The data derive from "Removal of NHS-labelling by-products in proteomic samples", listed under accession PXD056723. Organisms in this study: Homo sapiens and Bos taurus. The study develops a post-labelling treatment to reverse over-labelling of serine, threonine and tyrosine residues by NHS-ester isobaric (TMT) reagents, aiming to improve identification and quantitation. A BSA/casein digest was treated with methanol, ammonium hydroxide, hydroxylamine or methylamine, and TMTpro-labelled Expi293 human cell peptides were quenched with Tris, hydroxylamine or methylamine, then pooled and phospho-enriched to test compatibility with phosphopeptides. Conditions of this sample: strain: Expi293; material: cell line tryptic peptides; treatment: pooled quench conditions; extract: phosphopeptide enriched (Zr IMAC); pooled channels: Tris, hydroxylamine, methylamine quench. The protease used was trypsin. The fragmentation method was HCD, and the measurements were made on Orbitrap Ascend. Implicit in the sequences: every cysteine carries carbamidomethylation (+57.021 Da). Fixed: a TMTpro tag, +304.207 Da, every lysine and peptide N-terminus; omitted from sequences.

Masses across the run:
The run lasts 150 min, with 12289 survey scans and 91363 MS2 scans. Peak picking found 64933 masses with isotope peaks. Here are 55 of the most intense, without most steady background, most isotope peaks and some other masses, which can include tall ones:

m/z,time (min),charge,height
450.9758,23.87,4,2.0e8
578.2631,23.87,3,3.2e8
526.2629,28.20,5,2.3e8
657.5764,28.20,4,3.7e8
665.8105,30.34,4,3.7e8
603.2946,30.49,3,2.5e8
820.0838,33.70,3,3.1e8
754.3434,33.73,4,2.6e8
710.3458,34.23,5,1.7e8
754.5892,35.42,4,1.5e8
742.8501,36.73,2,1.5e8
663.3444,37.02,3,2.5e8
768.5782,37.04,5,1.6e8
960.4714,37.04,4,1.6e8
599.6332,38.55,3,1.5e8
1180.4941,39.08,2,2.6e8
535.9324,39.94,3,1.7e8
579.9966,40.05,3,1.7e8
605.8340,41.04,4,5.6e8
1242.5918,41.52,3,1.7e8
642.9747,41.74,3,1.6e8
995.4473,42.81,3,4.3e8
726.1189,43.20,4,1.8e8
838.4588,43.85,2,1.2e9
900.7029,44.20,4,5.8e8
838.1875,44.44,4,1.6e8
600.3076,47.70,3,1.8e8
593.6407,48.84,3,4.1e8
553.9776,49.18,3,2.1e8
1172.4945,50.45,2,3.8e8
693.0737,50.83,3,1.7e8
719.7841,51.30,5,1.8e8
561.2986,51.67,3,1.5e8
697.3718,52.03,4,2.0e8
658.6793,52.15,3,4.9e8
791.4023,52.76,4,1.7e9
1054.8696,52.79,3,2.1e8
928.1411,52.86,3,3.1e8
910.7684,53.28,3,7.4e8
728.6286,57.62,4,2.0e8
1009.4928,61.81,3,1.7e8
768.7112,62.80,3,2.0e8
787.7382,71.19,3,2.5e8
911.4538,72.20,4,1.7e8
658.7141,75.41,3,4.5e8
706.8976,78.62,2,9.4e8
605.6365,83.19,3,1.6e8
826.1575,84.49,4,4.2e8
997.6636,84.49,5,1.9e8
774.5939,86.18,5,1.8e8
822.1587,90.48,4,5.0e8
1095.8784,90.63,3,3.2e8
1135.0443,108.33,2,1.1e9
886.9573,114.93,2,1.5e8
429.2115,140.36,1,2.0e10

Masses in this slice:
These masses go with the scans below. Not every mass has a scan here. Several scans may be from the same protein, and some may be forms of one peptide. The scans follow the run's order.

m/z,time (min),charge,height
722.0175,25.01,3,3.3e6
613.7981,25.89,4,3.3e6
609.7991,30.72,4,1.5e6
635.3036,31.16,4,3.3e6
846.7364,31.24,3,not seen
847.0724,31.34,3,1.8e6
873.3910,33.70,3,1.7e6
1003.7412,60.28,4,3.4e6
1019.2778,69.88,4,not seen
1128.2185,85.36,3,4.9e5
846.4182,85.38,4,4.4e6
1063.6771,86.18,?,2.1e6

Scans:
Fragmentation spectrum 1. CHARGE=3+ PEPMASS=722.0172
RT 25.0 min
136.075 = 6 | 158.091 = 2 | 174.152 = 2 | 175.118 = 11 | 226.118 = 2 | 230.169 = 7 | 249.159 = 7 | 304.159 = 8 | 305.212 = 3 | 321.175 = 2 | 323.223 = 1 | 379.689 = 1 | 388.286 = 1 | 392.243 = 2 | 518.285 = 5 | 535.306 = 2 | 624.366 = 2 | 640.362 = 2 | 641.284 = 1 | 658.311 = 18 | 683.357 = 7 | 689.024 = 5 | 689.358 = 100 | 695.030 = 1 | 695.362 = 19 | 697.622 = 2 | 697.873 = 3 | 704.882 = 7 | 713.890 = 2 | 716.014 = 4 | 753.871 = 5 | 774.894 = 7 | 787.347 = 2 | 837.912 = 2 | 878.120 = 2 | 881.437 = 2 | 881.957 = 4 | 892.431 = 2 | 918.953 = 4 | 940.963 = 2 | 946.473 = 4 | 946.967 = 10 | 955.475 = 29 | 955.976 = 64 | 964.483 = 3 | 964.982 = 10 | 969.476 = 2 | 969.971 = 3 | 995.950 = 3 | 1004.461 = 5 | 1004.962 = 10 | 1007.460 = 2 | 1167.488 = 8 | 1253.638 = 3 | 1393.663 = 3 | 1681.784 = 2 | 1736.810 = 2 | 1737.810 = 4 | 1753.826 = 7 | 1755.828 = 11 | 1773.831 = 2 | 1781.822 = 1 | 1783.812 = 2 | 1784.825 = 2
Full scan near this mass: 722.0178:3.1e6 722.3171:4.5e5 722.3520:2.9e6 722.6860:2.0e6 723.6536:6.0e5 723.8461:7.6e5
Interpreted peaks:
m/z 175.118: y(1)
m/z 304.159: y(2)
m/z 658.311: y(5)
m/z 787.347: y(6)
m/z 774.894: y(12)++
m/z 392.243: b(1)
m/z 753.871: b(10)++
m/z 158.091: y(1)-NH3
m/z 641.284: y(5)-NH3
m/z 837.912: y(14)-H3PO4++
m/z 518.285: b(3)-H3PO4
m/z 640.362: b(9)-H3PO4++
m/z 704.882: b(10)-H3PO4++
m/z 881.957: b(13)-H3PO4++
m/z 946.473: b(14)-H3PO4++
m/z 716.014: prec-H2O+++
m/z 226.118: internal-PQ
m/z 305.212: tag ion
Possible identities:
1. SGS[Phospho]GGGSAKEPQEER, 0.85
From: Serine/threonine-protein kinase WNK1 (WNK1, Q9H4A3)

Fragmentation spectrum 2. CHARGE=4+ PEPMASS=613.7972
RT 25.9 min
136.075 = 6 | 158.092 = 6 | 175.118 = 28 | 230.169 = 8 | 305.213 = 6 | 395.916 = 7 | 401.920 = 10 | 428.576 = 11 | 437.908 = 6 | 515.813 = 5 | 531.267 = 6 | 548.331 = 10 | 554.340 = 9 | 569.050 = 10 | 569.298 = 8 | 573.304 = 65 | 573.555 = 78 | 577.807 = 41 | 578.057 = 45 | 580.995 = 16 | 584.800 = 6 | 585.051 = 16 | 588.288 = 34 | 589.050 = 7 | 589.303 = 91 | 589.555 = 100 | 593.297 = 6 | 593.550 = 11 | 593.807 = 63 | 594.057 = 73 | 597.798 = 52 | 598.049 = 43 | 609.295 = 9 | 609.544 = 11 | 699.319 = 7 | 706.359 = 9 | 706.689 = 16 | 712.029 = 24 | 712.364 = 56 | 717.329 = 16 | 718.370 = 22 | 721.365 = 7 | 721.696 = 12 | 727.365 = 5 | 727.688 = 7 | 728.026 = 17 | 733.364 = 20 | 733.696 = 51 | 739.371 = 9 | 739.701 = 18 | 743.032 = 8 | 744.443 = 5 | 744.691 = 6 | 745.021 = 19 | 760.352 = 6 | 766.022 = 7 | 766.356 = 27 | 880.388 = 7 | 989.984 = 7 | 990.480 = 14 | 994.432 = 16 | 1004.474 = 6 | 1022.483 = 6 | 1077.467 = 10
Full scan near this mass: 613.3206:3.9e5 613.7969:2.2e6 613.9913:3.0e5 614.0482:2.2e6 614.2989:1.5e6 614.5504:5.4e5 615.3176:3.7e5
Interpreted peaks:
m/z 175.118: y(1)
m/z 531.267: y(5)
m/z 588.288: y(6)
m/z 717.329: y(7)
m/z 880.388: y(8)
m/z 994.432: y(9)
m/z 437.908: b(6)+++
m/z 158.092: y(1)-NH3
m/z 699.319: y(7)-H2O
m/z 1077.467: y(10)-CH4SO
m/z 721.365: b(7)-NH3++
m/z 589.303: prec-H3PO4++++
m/z 597.798: prec-CH4SO++++
m/z 609.295: prec-H2O++++
m/z 609.544: prec-NH3++++
m/z 136.075: Y immonium
m/z 305.213: tag ion
m/z 589.555: prec-H3PO4++++ 13C
m/z 598.049: prec-CH4SO++++ 13C
Possible identities:
1. RGS[Phospho]KGHM[Oxidation]NYEGPGMAR, 0.90
From: Serine/threonine-protein kinase WNK1 (WNK1, Q9H4A3)

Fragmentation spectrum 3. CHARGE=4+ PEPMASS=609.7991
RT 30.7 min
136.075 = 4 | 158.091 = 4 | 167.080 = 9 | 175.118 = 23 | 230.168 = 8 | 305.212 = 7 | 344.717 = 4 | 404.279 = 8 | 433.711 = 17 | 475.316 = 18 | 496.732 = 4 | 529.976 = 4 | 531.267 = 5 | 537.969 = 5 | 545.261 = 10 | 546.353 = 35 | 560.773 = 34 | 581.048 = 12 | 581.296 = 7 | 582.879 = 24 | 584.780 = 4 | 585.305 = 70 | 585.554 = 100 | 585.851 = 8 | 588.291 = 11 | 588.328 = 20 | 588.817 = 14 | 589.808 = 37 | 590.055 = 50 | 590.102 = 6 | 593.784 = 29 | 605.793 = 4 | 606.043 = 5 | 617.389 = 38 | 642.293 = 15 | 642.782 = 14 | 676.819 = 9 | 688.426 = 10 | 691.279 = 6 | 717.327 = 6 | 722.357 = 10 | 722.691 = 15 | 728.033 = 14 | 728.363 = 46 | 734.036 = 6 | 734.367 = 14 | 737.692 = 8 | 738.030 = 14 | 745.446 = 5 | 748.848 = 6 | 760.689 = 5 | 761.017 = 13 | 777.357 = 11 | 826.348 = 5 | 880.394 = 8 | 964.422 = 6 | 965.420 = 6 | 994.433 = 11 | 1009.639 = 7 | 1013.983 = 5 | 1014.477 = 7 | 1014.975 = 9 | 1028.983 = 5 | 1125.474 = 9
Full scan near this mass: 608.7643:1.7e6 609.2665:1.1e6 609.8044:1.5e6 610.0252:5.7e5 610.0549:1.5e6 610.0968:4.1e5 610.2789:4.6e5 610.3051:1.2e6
Against scan 2, this peptide measures about 15.99 Da lighter. Recurring here: scan 2's y(1), y(5), y(6), y(7), y(8) and y(9).
Interpreted peaks:
m/z 175.118: y(1)
m/z 531.267: y(5)
m/z 588.291: y(6)
m/z 717.327: y(7)
m/z 880.394: y(8)
m/z 994.433: y(9)
m/z 1125.474: y(10)
m/z 158.091: y(1)-NH3
m/z 585.305: prec-H3PO4++++
m/z 136.075: Y immonium
m/z 305.212: tag ion
m/z 585.554: prec-H3PO4++++ 13C
Possible identities:
1. RGS[Phospho]KGHMNYEGPGMAR, 0.90
From: Serine/threonine-protein kinase WNK1 (WNK1, Q9H4A3)

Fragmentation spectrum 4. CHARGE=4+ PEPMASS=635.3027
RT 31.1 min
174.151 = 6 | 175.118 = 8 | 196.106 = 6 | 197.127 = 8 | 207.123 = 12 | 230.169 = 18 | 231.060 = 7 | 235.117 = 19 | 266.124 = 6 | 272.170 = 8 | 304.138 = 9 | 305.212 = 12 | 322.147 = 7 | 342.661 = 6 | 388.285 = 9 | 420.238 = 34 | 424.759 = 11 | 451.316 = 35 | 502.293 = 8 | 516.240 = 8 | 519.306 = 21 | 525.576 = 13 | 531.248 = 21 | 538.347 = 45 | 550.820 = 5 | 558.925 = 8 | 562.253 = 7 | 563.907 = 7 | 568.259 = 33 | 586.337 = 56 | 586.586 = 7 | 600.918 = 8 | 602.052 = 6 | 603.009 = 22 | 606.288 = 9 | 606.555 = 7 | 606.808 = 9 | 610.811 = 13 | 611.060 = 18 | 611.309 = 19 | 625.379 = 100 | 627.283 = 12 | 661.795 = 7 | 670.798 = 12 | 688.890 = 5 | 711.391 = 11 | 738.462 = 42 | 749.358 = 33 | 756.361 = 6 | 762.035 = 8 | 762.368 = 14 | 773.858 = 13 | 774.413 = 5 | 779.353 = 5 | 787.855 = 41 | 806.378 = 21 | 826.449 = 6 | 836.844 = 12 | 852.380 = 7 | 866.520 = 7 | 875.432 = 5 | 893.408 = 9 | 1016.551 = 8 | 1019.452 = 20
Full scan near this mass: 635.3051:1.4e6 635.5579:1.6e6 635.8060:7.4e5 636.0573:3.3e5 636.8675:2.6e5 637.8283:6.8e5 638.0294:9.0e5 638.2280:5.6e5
Interpreted peaks:
m/z 451.316: y(1)
m/z 538.347: y(2)
m/z 625.379: y(3)
m/z 738.462: y(4)
m/z 866.520: y(5)
m/z 502.293: y(6)++
m/z 550.820: y(7)++
m/z 711.391: y(10)++
m/z 420.238: b(1)
m/z 519.306: b(2)
m/z 749.358: b(4)
m/z 806.378: b(5)
m/z 893.408: b(6)
m/z 836.844: b(13)++
m/z 600.918: b(14)+++
m/z 424.759: y(5)-H2O++
m/z 774.413: y(12)-H3PO4++
m/z 1019.452: b(8)-H3PO4
m/z 627.283: b(10)-H3PO4++
m/z 670.798: b(11)-H3PO4++
m/z 787.855: b(13)-H3PO4++
m/z 610.811: prec-H3PO4++++
m/z 207.123: internal-PH-CO
m/z 231.060: internal-DD
m/z 235.117: internal-PH
m/z 266.124: internal-HQ
m/z 304.138: internal-PHS-H2O
m/z 322.147: internal-PHS
m/z 305.212: tag ion
m/z 611.060: prec-H3PO4++++ 13C
m/z 611.309: prec-H3PO4++++ 13C2
Possible identities:
1. DVDDGSGS[Phospho]PHSPHQLSSK, 0.95
From: Serine/threonine-protein kinase WNK1 (WNK1, Q9H4A3)

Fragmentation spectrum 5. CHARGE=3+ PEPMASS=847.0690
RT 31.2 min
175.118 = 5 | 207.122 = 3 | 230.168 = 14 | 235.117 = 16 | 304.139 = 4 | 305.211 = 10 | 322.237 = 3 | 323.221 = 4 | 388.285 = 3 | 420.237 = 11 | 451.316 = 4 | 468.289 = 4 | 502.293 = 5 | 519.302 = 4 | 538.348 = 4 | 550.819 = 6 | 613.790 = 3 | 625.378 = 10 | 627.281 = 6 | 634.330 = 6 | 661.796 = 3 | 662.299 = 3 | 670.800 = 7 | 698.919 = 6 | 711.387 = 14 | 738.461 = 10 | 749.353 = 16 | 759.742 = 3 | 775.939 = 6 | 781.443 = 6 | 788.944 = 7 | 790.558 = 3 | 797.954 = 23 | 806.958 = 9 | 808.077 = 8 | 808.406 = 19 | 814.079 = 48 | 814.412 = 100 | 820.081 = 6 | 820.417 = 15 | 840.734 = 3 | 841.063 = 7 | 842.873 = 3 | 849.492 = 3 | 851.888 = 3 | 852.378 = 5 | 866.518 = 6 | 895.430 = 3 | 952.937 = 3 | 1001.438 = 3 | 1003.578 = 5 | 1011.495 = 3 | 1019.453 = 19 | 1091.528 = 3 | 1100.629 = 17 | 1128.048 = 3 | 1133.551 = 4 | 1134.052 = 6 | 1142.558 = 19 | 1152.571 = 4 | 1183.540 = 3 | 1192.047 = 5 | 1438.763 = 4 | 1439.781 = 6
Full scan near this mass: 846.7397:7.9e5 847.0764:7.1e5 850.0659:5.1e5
Interpreted peaks:
m/z 451.316: y(1)
m/z 538.348: y(2)
m/z 625.378: y(3)
m/z 738.461: y(4)
m/z 866.518: y(5)
m/z 1003.578: y(6)
m/z 502.293: y(6)++
m/z 1100.629: y(7)
m/z 550.819: y(7)++
m/z 711.387: y(10)++
m/z 895.430: y(14)++
m/z 952.937: y(15)++
m/z 420.237: b(1)
m/z 519.302: b(2)
m/z 634.330: b(3)
m/z 749.353: b(4)
m/z 849.492: y(5)-NH3
m/z 1001.438: y(16)-H2O++
m/z 1019.453: b(8)-H3PO4
m/z 627.281: b(10)-H3PO4++
m/z 670.800: b(11)-H3PO4++
m/z 851.888: b(14)-H3PO4++
m/z 814.079: prec-H3PO4+++
m/z 840.734: prec-H2O+++
m/z 841.063: prec-NH3+++
m/z 207.122: internal-PH-CO
m/z 235.117: internal-PH
m/z 305.211: tag ion
m/z 814.412: prec-H3PO4+++ 13C
Possible identities:
1. DVDDGSGS[Phospho]PHSPHQLSSK with an M+1 precursor, 0.75
2. DVDDGS[Phospho]GSPHSPHQLSSK with an M+1 precursor, 0.25
Positional isomers that this scan does not fully resolve.
From: Serine/threonine-protein kinase WNK1 (WNK1, Q9H4A3)

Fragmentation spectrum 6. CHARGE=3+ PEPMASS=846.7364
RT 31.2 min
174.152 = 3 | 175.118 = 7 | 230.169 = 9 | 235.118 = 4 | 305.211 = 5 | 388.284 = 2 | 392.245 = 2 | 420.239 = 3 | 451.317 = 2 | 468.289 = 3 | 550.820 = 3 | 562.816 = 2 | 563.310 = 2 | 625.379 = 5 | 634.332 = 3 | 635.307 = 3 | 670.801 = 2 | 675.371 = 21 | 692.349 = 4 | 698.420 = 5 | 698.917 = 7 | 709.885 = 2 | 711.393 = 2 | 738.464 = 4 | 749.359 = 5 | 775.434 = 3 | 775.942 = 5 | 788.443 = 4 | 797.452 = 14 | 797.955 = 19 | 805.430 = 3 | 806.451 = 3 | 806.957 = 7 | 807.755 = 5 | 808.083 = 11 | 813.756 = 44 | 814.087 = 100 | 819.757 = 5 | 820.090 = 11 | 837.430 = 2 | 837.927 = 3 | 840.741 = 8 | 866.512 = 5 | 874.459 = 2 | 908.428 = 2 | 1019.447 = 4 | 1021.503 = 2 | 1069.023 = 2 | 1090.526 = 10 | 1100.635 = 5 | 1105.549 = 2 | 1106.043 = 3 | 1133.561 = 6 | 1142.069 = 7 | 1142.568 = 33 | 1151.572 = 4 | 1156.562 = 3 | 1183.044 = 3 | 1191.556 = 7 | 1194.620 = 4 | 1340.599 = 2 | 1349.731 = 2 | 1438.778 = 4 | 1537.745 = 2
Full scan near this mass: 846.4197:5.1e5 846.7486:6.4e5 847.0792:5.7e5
Same neutral mass as scan 4, in a different charge state and at about the same time. Shared peaks include that scan's b(1), b(4), y(1), y(3), y(4), y(7)++ and y(10)++.
Interpreted peaks:
m/z 451.317: y(1)
m/z 625.379: y(3)
m/z 738.464: y(4)
m/z 1100.635: y(7)
m/z 550.820: y(7)++
m/z 711.393: y(10)++
m/z 420.239: b(1)
m/z 634.332: b(3)
m/z 749.359: b(4)
m/z 1019.447: b(8)-H3PO4
m/z 1340.599: b(11)-H3PO4
m/z 670.801: b(11)-H3PO4++
m/z 908.428: b(15)-H3PO4++
m/z 392.245: a(1)
m/z 840.741: prec-H2O+++
m/z 305.211: tag ion
Possible identities:
1. DVDDGSGS[Phospho]PHSPHQLSSK, 0.70
2. DVDDGS[Phospho]GSPHSPHQLSSK, 0.25
Positional isomers that this scan does not fully resolve.
From: Serine/threonine-protein kinase WNK1 (WNK1, Q9H4A3)

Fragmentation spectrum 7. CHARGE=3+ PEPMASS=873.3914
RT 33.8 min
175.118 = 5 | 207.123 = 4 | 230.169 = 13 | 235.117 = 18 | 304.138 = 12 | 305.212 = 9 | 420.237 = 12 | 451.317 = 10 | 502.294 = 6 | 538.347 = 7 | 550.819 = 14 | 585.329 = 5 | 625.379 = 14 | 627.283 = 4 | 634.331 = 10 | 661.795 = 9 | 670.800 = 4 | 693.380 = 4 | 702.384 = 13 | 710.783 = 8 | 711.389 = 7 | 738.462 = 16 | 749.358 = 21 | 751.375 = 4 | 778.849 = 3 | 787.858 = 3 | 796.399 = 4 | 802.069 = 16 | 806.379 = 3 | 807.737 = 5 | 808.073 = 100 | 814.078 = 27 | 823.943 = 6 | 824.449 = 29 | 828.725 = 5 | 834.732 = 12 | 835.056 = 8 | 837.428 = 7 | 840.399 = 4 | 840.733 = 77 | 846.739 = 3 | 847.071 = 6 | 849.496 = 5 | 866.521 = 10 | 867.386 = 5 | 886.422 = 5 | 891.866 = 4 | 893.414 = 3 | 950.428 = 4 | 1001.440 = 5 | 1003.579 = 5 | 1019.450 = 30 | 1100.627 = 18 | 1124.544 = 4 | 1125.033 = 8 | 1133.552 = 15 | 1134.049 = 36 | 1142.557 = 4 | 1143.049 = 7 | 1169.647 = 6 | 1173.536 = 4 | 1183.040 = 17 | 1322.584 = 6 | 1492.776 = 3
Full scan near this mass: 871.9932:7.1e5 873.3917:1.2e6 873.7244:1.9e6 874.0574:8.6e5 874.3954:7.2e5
Against scan 4, the neutral mass is about 79.97 Da heavier. Shared peaks include scan 4's b(6), y(1), y(2), y(3), y(4), y(5), y(6)++ and y(7)++. Shifted by that mass, divided by the ion's charge: that scan's y(10)++ to 751.375.
Interpreted peaks:
m/z 451.317: y(1)
m/z 538.347: y(2)
m/z 625.379: y(3)
m/z 738.462: y(4)
m/z 866.521: y(5)
m/z 1003.579: y(6)
m/z 502.294: y(6)++
m/z 1100.627: y(7)
m/z 550.819: y(7)++
m/z 751.375: y(10)++
m/z 420.237: b(1)
m/z 634.331: b(3)
m/z 749.358: b(4)
m/z 806.379: b(5)
m/z 893.414: b(6)
m/z 950.428: b(7)
m/z 849.496: y(5)-NH3
m/z 1169.647: y(8)-H3PO4
m/z 585.329: y(8)-H3PO4++
m/z 702.384: y(10)-H3PO4++
m/z 886.422: y(14)-H3PO4++
m/z 1001.440: y(16)-H3PO4++
m/z 1019.450: b(8)-H3PO4
m/z 627.283: b(10)-H3PO4++
m/z 710.783: b(11)-H3PO4++
m/z 891.866: b(14)-H3PO4++
m/z 840.733: prec-H3PO4+++
m/z 867.386: prec-H2O+++
m/z 207.123: internal-PH-CO
m/z 235.117: internal-PH
m/z 305.212: tag ion
Possible identities:
1. DVDDGSGS[Phospho]PHS[Phospho]PHQLSSK, 0.98
From: Serine/threonine-protein kinase WNK1 (WNK1, Q9H4A3)

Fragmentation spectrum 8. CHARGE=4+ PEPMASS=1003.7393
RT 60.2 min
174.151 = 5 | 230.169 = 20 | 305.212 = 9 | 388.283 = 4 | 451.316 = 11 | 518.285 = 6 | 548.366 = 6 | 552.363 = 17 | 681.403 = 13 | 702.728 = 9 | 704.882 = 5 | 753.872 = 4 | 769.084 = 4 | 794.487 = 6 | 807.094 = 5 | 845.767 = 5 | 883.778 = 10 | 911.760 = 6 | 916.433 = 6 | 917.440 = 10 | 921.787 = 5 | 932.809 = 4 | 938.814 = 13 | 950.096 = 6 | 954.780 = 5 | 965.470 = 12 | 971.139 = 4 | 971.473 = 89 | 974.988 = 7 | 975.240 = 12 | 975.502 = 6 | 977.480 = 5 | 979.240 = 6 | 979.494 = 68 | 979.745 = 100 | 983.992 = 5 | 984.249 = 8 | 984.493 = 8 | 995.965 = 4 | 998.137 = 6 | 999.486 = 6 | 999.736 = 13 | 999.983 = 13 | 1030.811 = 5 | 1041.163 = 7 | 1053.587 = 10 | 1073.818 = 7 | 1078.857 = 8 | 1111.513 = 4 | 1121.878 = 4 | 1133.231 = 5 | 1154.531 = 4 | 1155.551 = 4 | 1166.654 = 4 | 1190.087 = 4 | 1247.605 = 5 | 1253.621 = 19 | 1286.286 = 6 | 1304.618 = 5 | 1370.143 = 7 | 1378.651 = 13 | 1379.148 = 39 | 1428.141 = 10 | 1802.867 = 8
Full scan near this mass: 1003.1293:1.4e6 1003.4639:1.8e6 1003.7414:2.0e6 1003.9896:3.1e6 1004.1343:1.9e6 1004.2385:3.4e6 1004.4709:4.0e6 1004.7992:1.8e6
Interpreted peaks:
m/z 451.316: y(1)
m/z 552.363: y(2)
m/z 681.403: y(3)
m/z 794.487: y(4)
m/z 753.872: b(10)++
m/z 518.285: b(3)-H3PO4
m/z 704.882: b(10)-H3PO4++
m/z 979.240: prec-H3PO4++++
m/z 999.486: prec-NH3++++
m/z 305.212: tag ion
m/z 999.736: prec-NH3++++ 13C
m/z 999.983: prec-NH3++++ 13C2
Possible identities:
1. S[Phospho]GSGGGSAKEPQEERSQQQDDIEELETK, 0.30
2. SGS[Phospho]GGGSAKEPQEERSQQQDDIEELETK, 0.25
Positional isomers that this scan does not fully resolve.
From: Serine/threonine-protein kinase WNK1 (WNK1, Q9H4A3), if the peptide is right

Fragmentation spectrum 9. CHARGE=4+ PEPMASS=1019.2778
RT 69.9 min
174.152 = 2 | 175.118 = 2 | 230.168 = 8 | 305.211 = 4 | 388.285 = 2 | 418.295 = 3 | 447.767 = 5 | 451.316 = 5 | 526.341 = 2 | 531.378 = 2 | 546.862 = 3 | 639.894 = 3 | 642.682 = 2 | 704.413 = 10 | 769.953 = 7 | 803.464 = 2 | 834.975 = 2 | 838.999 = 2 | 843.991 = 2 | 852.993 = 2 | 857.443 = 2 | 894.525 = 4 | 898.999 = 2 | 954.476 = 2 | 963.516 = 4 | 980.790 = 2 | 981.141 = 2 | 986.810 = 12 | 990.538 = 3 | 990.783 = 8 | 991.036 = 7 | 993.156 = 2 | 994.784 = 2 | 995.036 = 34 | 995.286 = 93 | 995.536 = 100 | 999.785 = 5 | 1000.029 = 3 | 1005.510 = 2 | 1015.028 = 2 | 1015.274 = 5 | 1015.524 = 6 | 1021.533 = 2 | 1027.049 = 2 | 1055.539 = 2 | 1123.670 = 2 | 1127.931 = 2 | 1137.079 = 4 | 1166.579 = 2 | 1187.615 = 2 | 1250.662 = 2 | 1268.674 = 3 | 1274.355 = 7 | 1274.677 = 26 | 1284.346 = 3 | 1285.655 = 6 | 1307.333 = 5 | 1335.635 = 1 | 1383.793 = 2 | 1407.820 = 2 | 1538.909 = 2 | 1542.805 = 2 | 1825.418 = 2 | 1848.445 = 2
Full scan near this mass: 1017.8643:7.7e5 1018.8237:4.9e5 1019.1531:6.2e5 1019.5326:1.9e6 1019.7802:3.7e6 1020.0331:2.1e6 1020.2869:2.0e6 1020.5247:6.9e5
Interpreted peaks:
m/z 451.316: y(1)
m/z 418.295: b(1)
m/z 531.378: b(2)
m/z 546.862: b(4)++
m/z 639.894: b(6)++
m/z 1407.820: b(7)
m/z 704.413: b(7)++
m/z 1000.029: b(12)++
m/z 1015.028: prec-NH3++++
m/z 305.211: tag ion
m/z 1015.274: prec-NH3++++ 13C
m/z 1015.524: prec-NH3++++ 13C2
Possible identities:
1. IIEKADEM[Oxidation]LSEDVSVEPEGDQGLESLQGK, 0.90
From: Serine/threonine-protein kinase WNK1 (WNK1, Q9H4A3)

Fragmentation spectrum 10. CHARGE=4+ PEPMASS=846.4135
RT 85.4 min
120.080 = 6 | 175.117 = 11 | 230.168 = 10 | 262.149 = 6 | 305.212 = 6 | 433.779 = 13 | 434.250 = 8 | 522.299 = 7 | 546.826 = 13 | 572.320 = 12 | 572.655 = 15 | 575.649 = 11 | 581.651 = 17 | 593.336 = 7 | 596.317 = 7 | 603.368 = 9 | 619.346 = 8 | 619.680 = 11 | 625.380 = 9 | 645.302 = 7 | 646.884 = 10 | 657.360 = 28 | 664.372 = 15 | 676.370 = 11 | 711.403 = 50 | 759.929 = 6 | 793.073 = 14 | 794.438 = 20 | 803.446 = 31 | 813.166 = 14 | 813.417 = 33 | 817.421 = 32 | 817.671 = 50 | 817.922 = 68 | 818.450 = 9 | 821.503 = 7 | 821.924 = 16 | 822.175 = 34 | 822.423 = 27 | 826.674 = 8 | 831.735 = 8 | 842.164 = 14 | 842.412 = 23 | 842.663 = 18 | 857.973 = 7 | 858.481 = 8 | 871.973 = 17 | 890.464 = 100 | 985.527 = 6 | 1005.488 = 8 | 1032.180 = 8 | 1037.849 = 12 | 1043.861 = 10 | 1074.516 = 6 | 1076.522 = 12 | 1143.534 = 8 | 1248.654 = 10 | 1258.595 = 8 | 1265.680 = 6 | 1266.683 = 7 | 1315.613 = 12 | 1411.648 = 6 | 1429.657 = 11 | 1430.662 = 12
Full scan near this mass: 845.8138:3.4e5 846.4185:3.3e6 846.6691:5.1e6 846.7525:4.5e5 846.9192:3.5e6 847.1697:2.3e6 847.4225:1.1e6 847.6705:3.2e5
Interpreted peaks:
m/z 175.117: y(1)
m/z 262.149: y(2)
m/z 522.299: y(4)
m/z 593.336: y(5)
m/z 664.372: y(6)
m/z 890.464: y(8)
m/z 1005.488: y(9)
m/z 434.250: b(1)
m/z 433.779: b(2)++
m/z 546.826: b(4)++
m/z 603.368: b(5)++
m/z 646.884: b(6)++
m/z 711.403: b(7)++
m/z 759.929: b(8)++
m/z 803.446: b(9)++
m/z 871.973: b(10)++
m/z 581.651: b(10)+++
m/z 619.346: b(11)+++
m/z 985.527: b(12)++
m/z 657.360: b(12)+++
m/z 676.370: b(13)+++
m/z 831.735: b(17)+++
m/z 1074.516: y(10)-H3PO4
m/z 1258.595: y(12)-H3PO4
m/z 1315.613: y(13)-H3PO4
m/z 1429.657: y(14)-H3PO4
m/z 794.438: b(9)-H2O++
m/z 821.924: prec-H3PO4++++
m/z 842.164: prec-NH3++++
m/z 120.080: F immonium
m/z 305.212: tag ion
m/z 619.680: b(11)+++ 13C
m/z 822.175: prec-H3PO4++++ 13C
m/z 822.423: prec-H3PO4++++ 13C2
m/z 842.412: prec-NH3++++ 13C
m/z 842.663: prec-NH3++++ 13C2
m/z 1430.662: y(14)-H3PO4 13C
Possible identities:
1. EKPELSEPSHLNGPSS[Phospho]DPEAAFLSR, 0.80
2. EKPELSEPSHLNGPS[Phospho]SDPEAAFLSR, 0.15
Positional isomers that this scan does not fully resolve.
From: Serine/threonine-protein kinase WNK1 (WNK1, Q9H4A3)

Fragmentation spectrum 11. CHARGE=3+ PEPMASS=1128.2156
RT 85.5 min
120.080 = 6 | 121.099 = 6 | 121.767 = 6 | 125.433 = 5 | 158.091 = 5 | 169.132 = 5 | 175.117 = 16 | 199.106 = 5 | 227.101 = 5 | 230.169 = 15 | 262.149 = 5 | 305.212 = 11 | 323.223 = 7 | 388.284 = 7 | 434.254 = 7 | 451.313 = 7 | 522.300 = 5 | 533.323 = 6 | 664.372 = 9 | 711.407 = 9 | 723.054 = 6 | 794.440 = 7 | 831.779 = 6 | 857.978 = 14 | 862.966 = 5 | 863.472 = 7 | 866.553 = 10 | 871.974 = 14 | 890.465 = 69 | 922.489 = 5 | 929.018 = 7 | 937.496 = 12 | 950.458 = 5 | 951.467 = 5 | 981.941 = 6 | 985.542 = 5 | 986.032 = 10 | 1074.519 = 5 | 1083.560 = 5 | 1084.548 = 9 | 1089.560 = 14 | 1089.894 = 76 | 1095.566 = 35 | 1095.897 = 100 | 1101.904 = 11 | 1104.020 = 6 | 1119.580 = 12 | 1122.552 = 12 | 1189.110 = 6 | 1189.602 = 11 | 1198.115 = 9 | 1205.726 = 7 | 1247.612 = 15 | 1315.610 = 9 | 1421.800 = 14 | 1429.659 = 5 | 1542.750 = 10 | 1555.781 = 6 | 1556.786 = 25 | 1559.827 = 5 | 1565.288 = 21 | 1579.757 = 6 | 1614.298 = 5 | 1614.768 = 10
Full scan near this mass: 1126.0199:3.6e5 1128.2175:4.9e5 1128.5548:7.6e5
Interpreted peaks:
m/z 175.117: y(1)
m/z 262.149: y(2)
m/z 522.300: y(4)
m/z 664.372: y(6)
m/z 890.465: y(8)
m/z 434.254: b(1)
m/z 866.553: b(2)
m/z 1205.726: b(5)
m/z 1421.800: b(7)
m/z 711.407: b(7)++
m/z 871.974: b(10)++
m/z 985.542: b(12)++
m/z 158.091: y(1)-NH3
m/z 1074.519: y(10)-H3PO4
m/z 1315.610: y(13)-H3PO4
m/z 1429.659: y(14)-H3PO4
m/z 1542.750: y(15)-H3PO4
m/z 794.440: b(9)-H2O++
m/z 862.966: b(10)-H2O++
m/z 1198.115: b(17)-H3PO4++
m/z 1555.781: b(24)-H3PO4++
m/z 1095.566: prec-H3PO4+++
m/z 1122.552: prec-NH3+++
m/z 120.080: F immonium
m/z 305.212: tag ion
m/z 863.472: b(10)-H2O++ 13C
m/z 1095.897: prec-H3PO4+++ 13C
Possible identities:
1. EKPELSEPSHLNGPSS[Phospho]DPEAAFLSR, 0.75
2. EKPELSEPSHLNGPS[Phospho]SDPEAAFLSR, 0.25
Positional isomers that this scan does not fully resolve.
From: Serine/threonine-protein kinase WNK1 (WNK1, Q9H4A3)

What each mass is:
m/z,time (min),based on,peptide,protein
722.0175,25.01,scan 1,SGS[Phospho]GGGSAKEPQEER,WNK1
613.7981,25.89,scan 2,RGS[Phospho]KGHM[Oxidation]NYEGPGMAR,WNK1
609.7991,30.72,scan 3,RGS[Phospho]KGHMNYEGPGMAR,WNK1
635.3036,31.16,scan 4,DVDDGSGS[Phospho]PHSPHQLSSK,WNK1
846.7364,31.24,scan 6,DVDDGSGS[Phospho]PHSPHQLSSK (site uncertain),WNK1
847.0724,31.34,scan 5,DVDDGSGS[Phospho]PHSPHQLSSK with an M+1 precursor (site uncertain),WNK1
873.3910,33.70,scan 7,DVDDGSGS[Phospho]PHS[Phospho]PHQLSSK,WNK1
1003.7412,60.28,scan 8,S[Phospho]GSGGGSAKEPQEERSQQQDDIEELETK (only a guess),"WNK1, if the peptide is right"
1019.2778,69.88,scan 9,IIEKADEM[Oxidation]LSEDVSVEPEGDQGLESLQGK,WNK1
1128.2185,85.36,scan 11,EKPELSEPSHLNGPSS[Phospho]DPEAAFLSR (site uncertain),WNK1
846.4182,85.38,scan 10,EKPELSEPSHLNGPSS[Phospho]DPEAAFLSR (site uncertain),WNK1
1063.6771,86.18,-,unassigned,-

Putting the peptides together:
- Scans 1, 2, 3, 4, 5, 6, 7, 9, 10 and 11: 5 peptides of Serine/threonine-protein kinase WNK1 (WNK1, Q9H4A3). These scans cover residues 183-197, 1184-1212, 1997-2039 and 2268-2283 of its 2382 residues. Scan 8 may belong here too.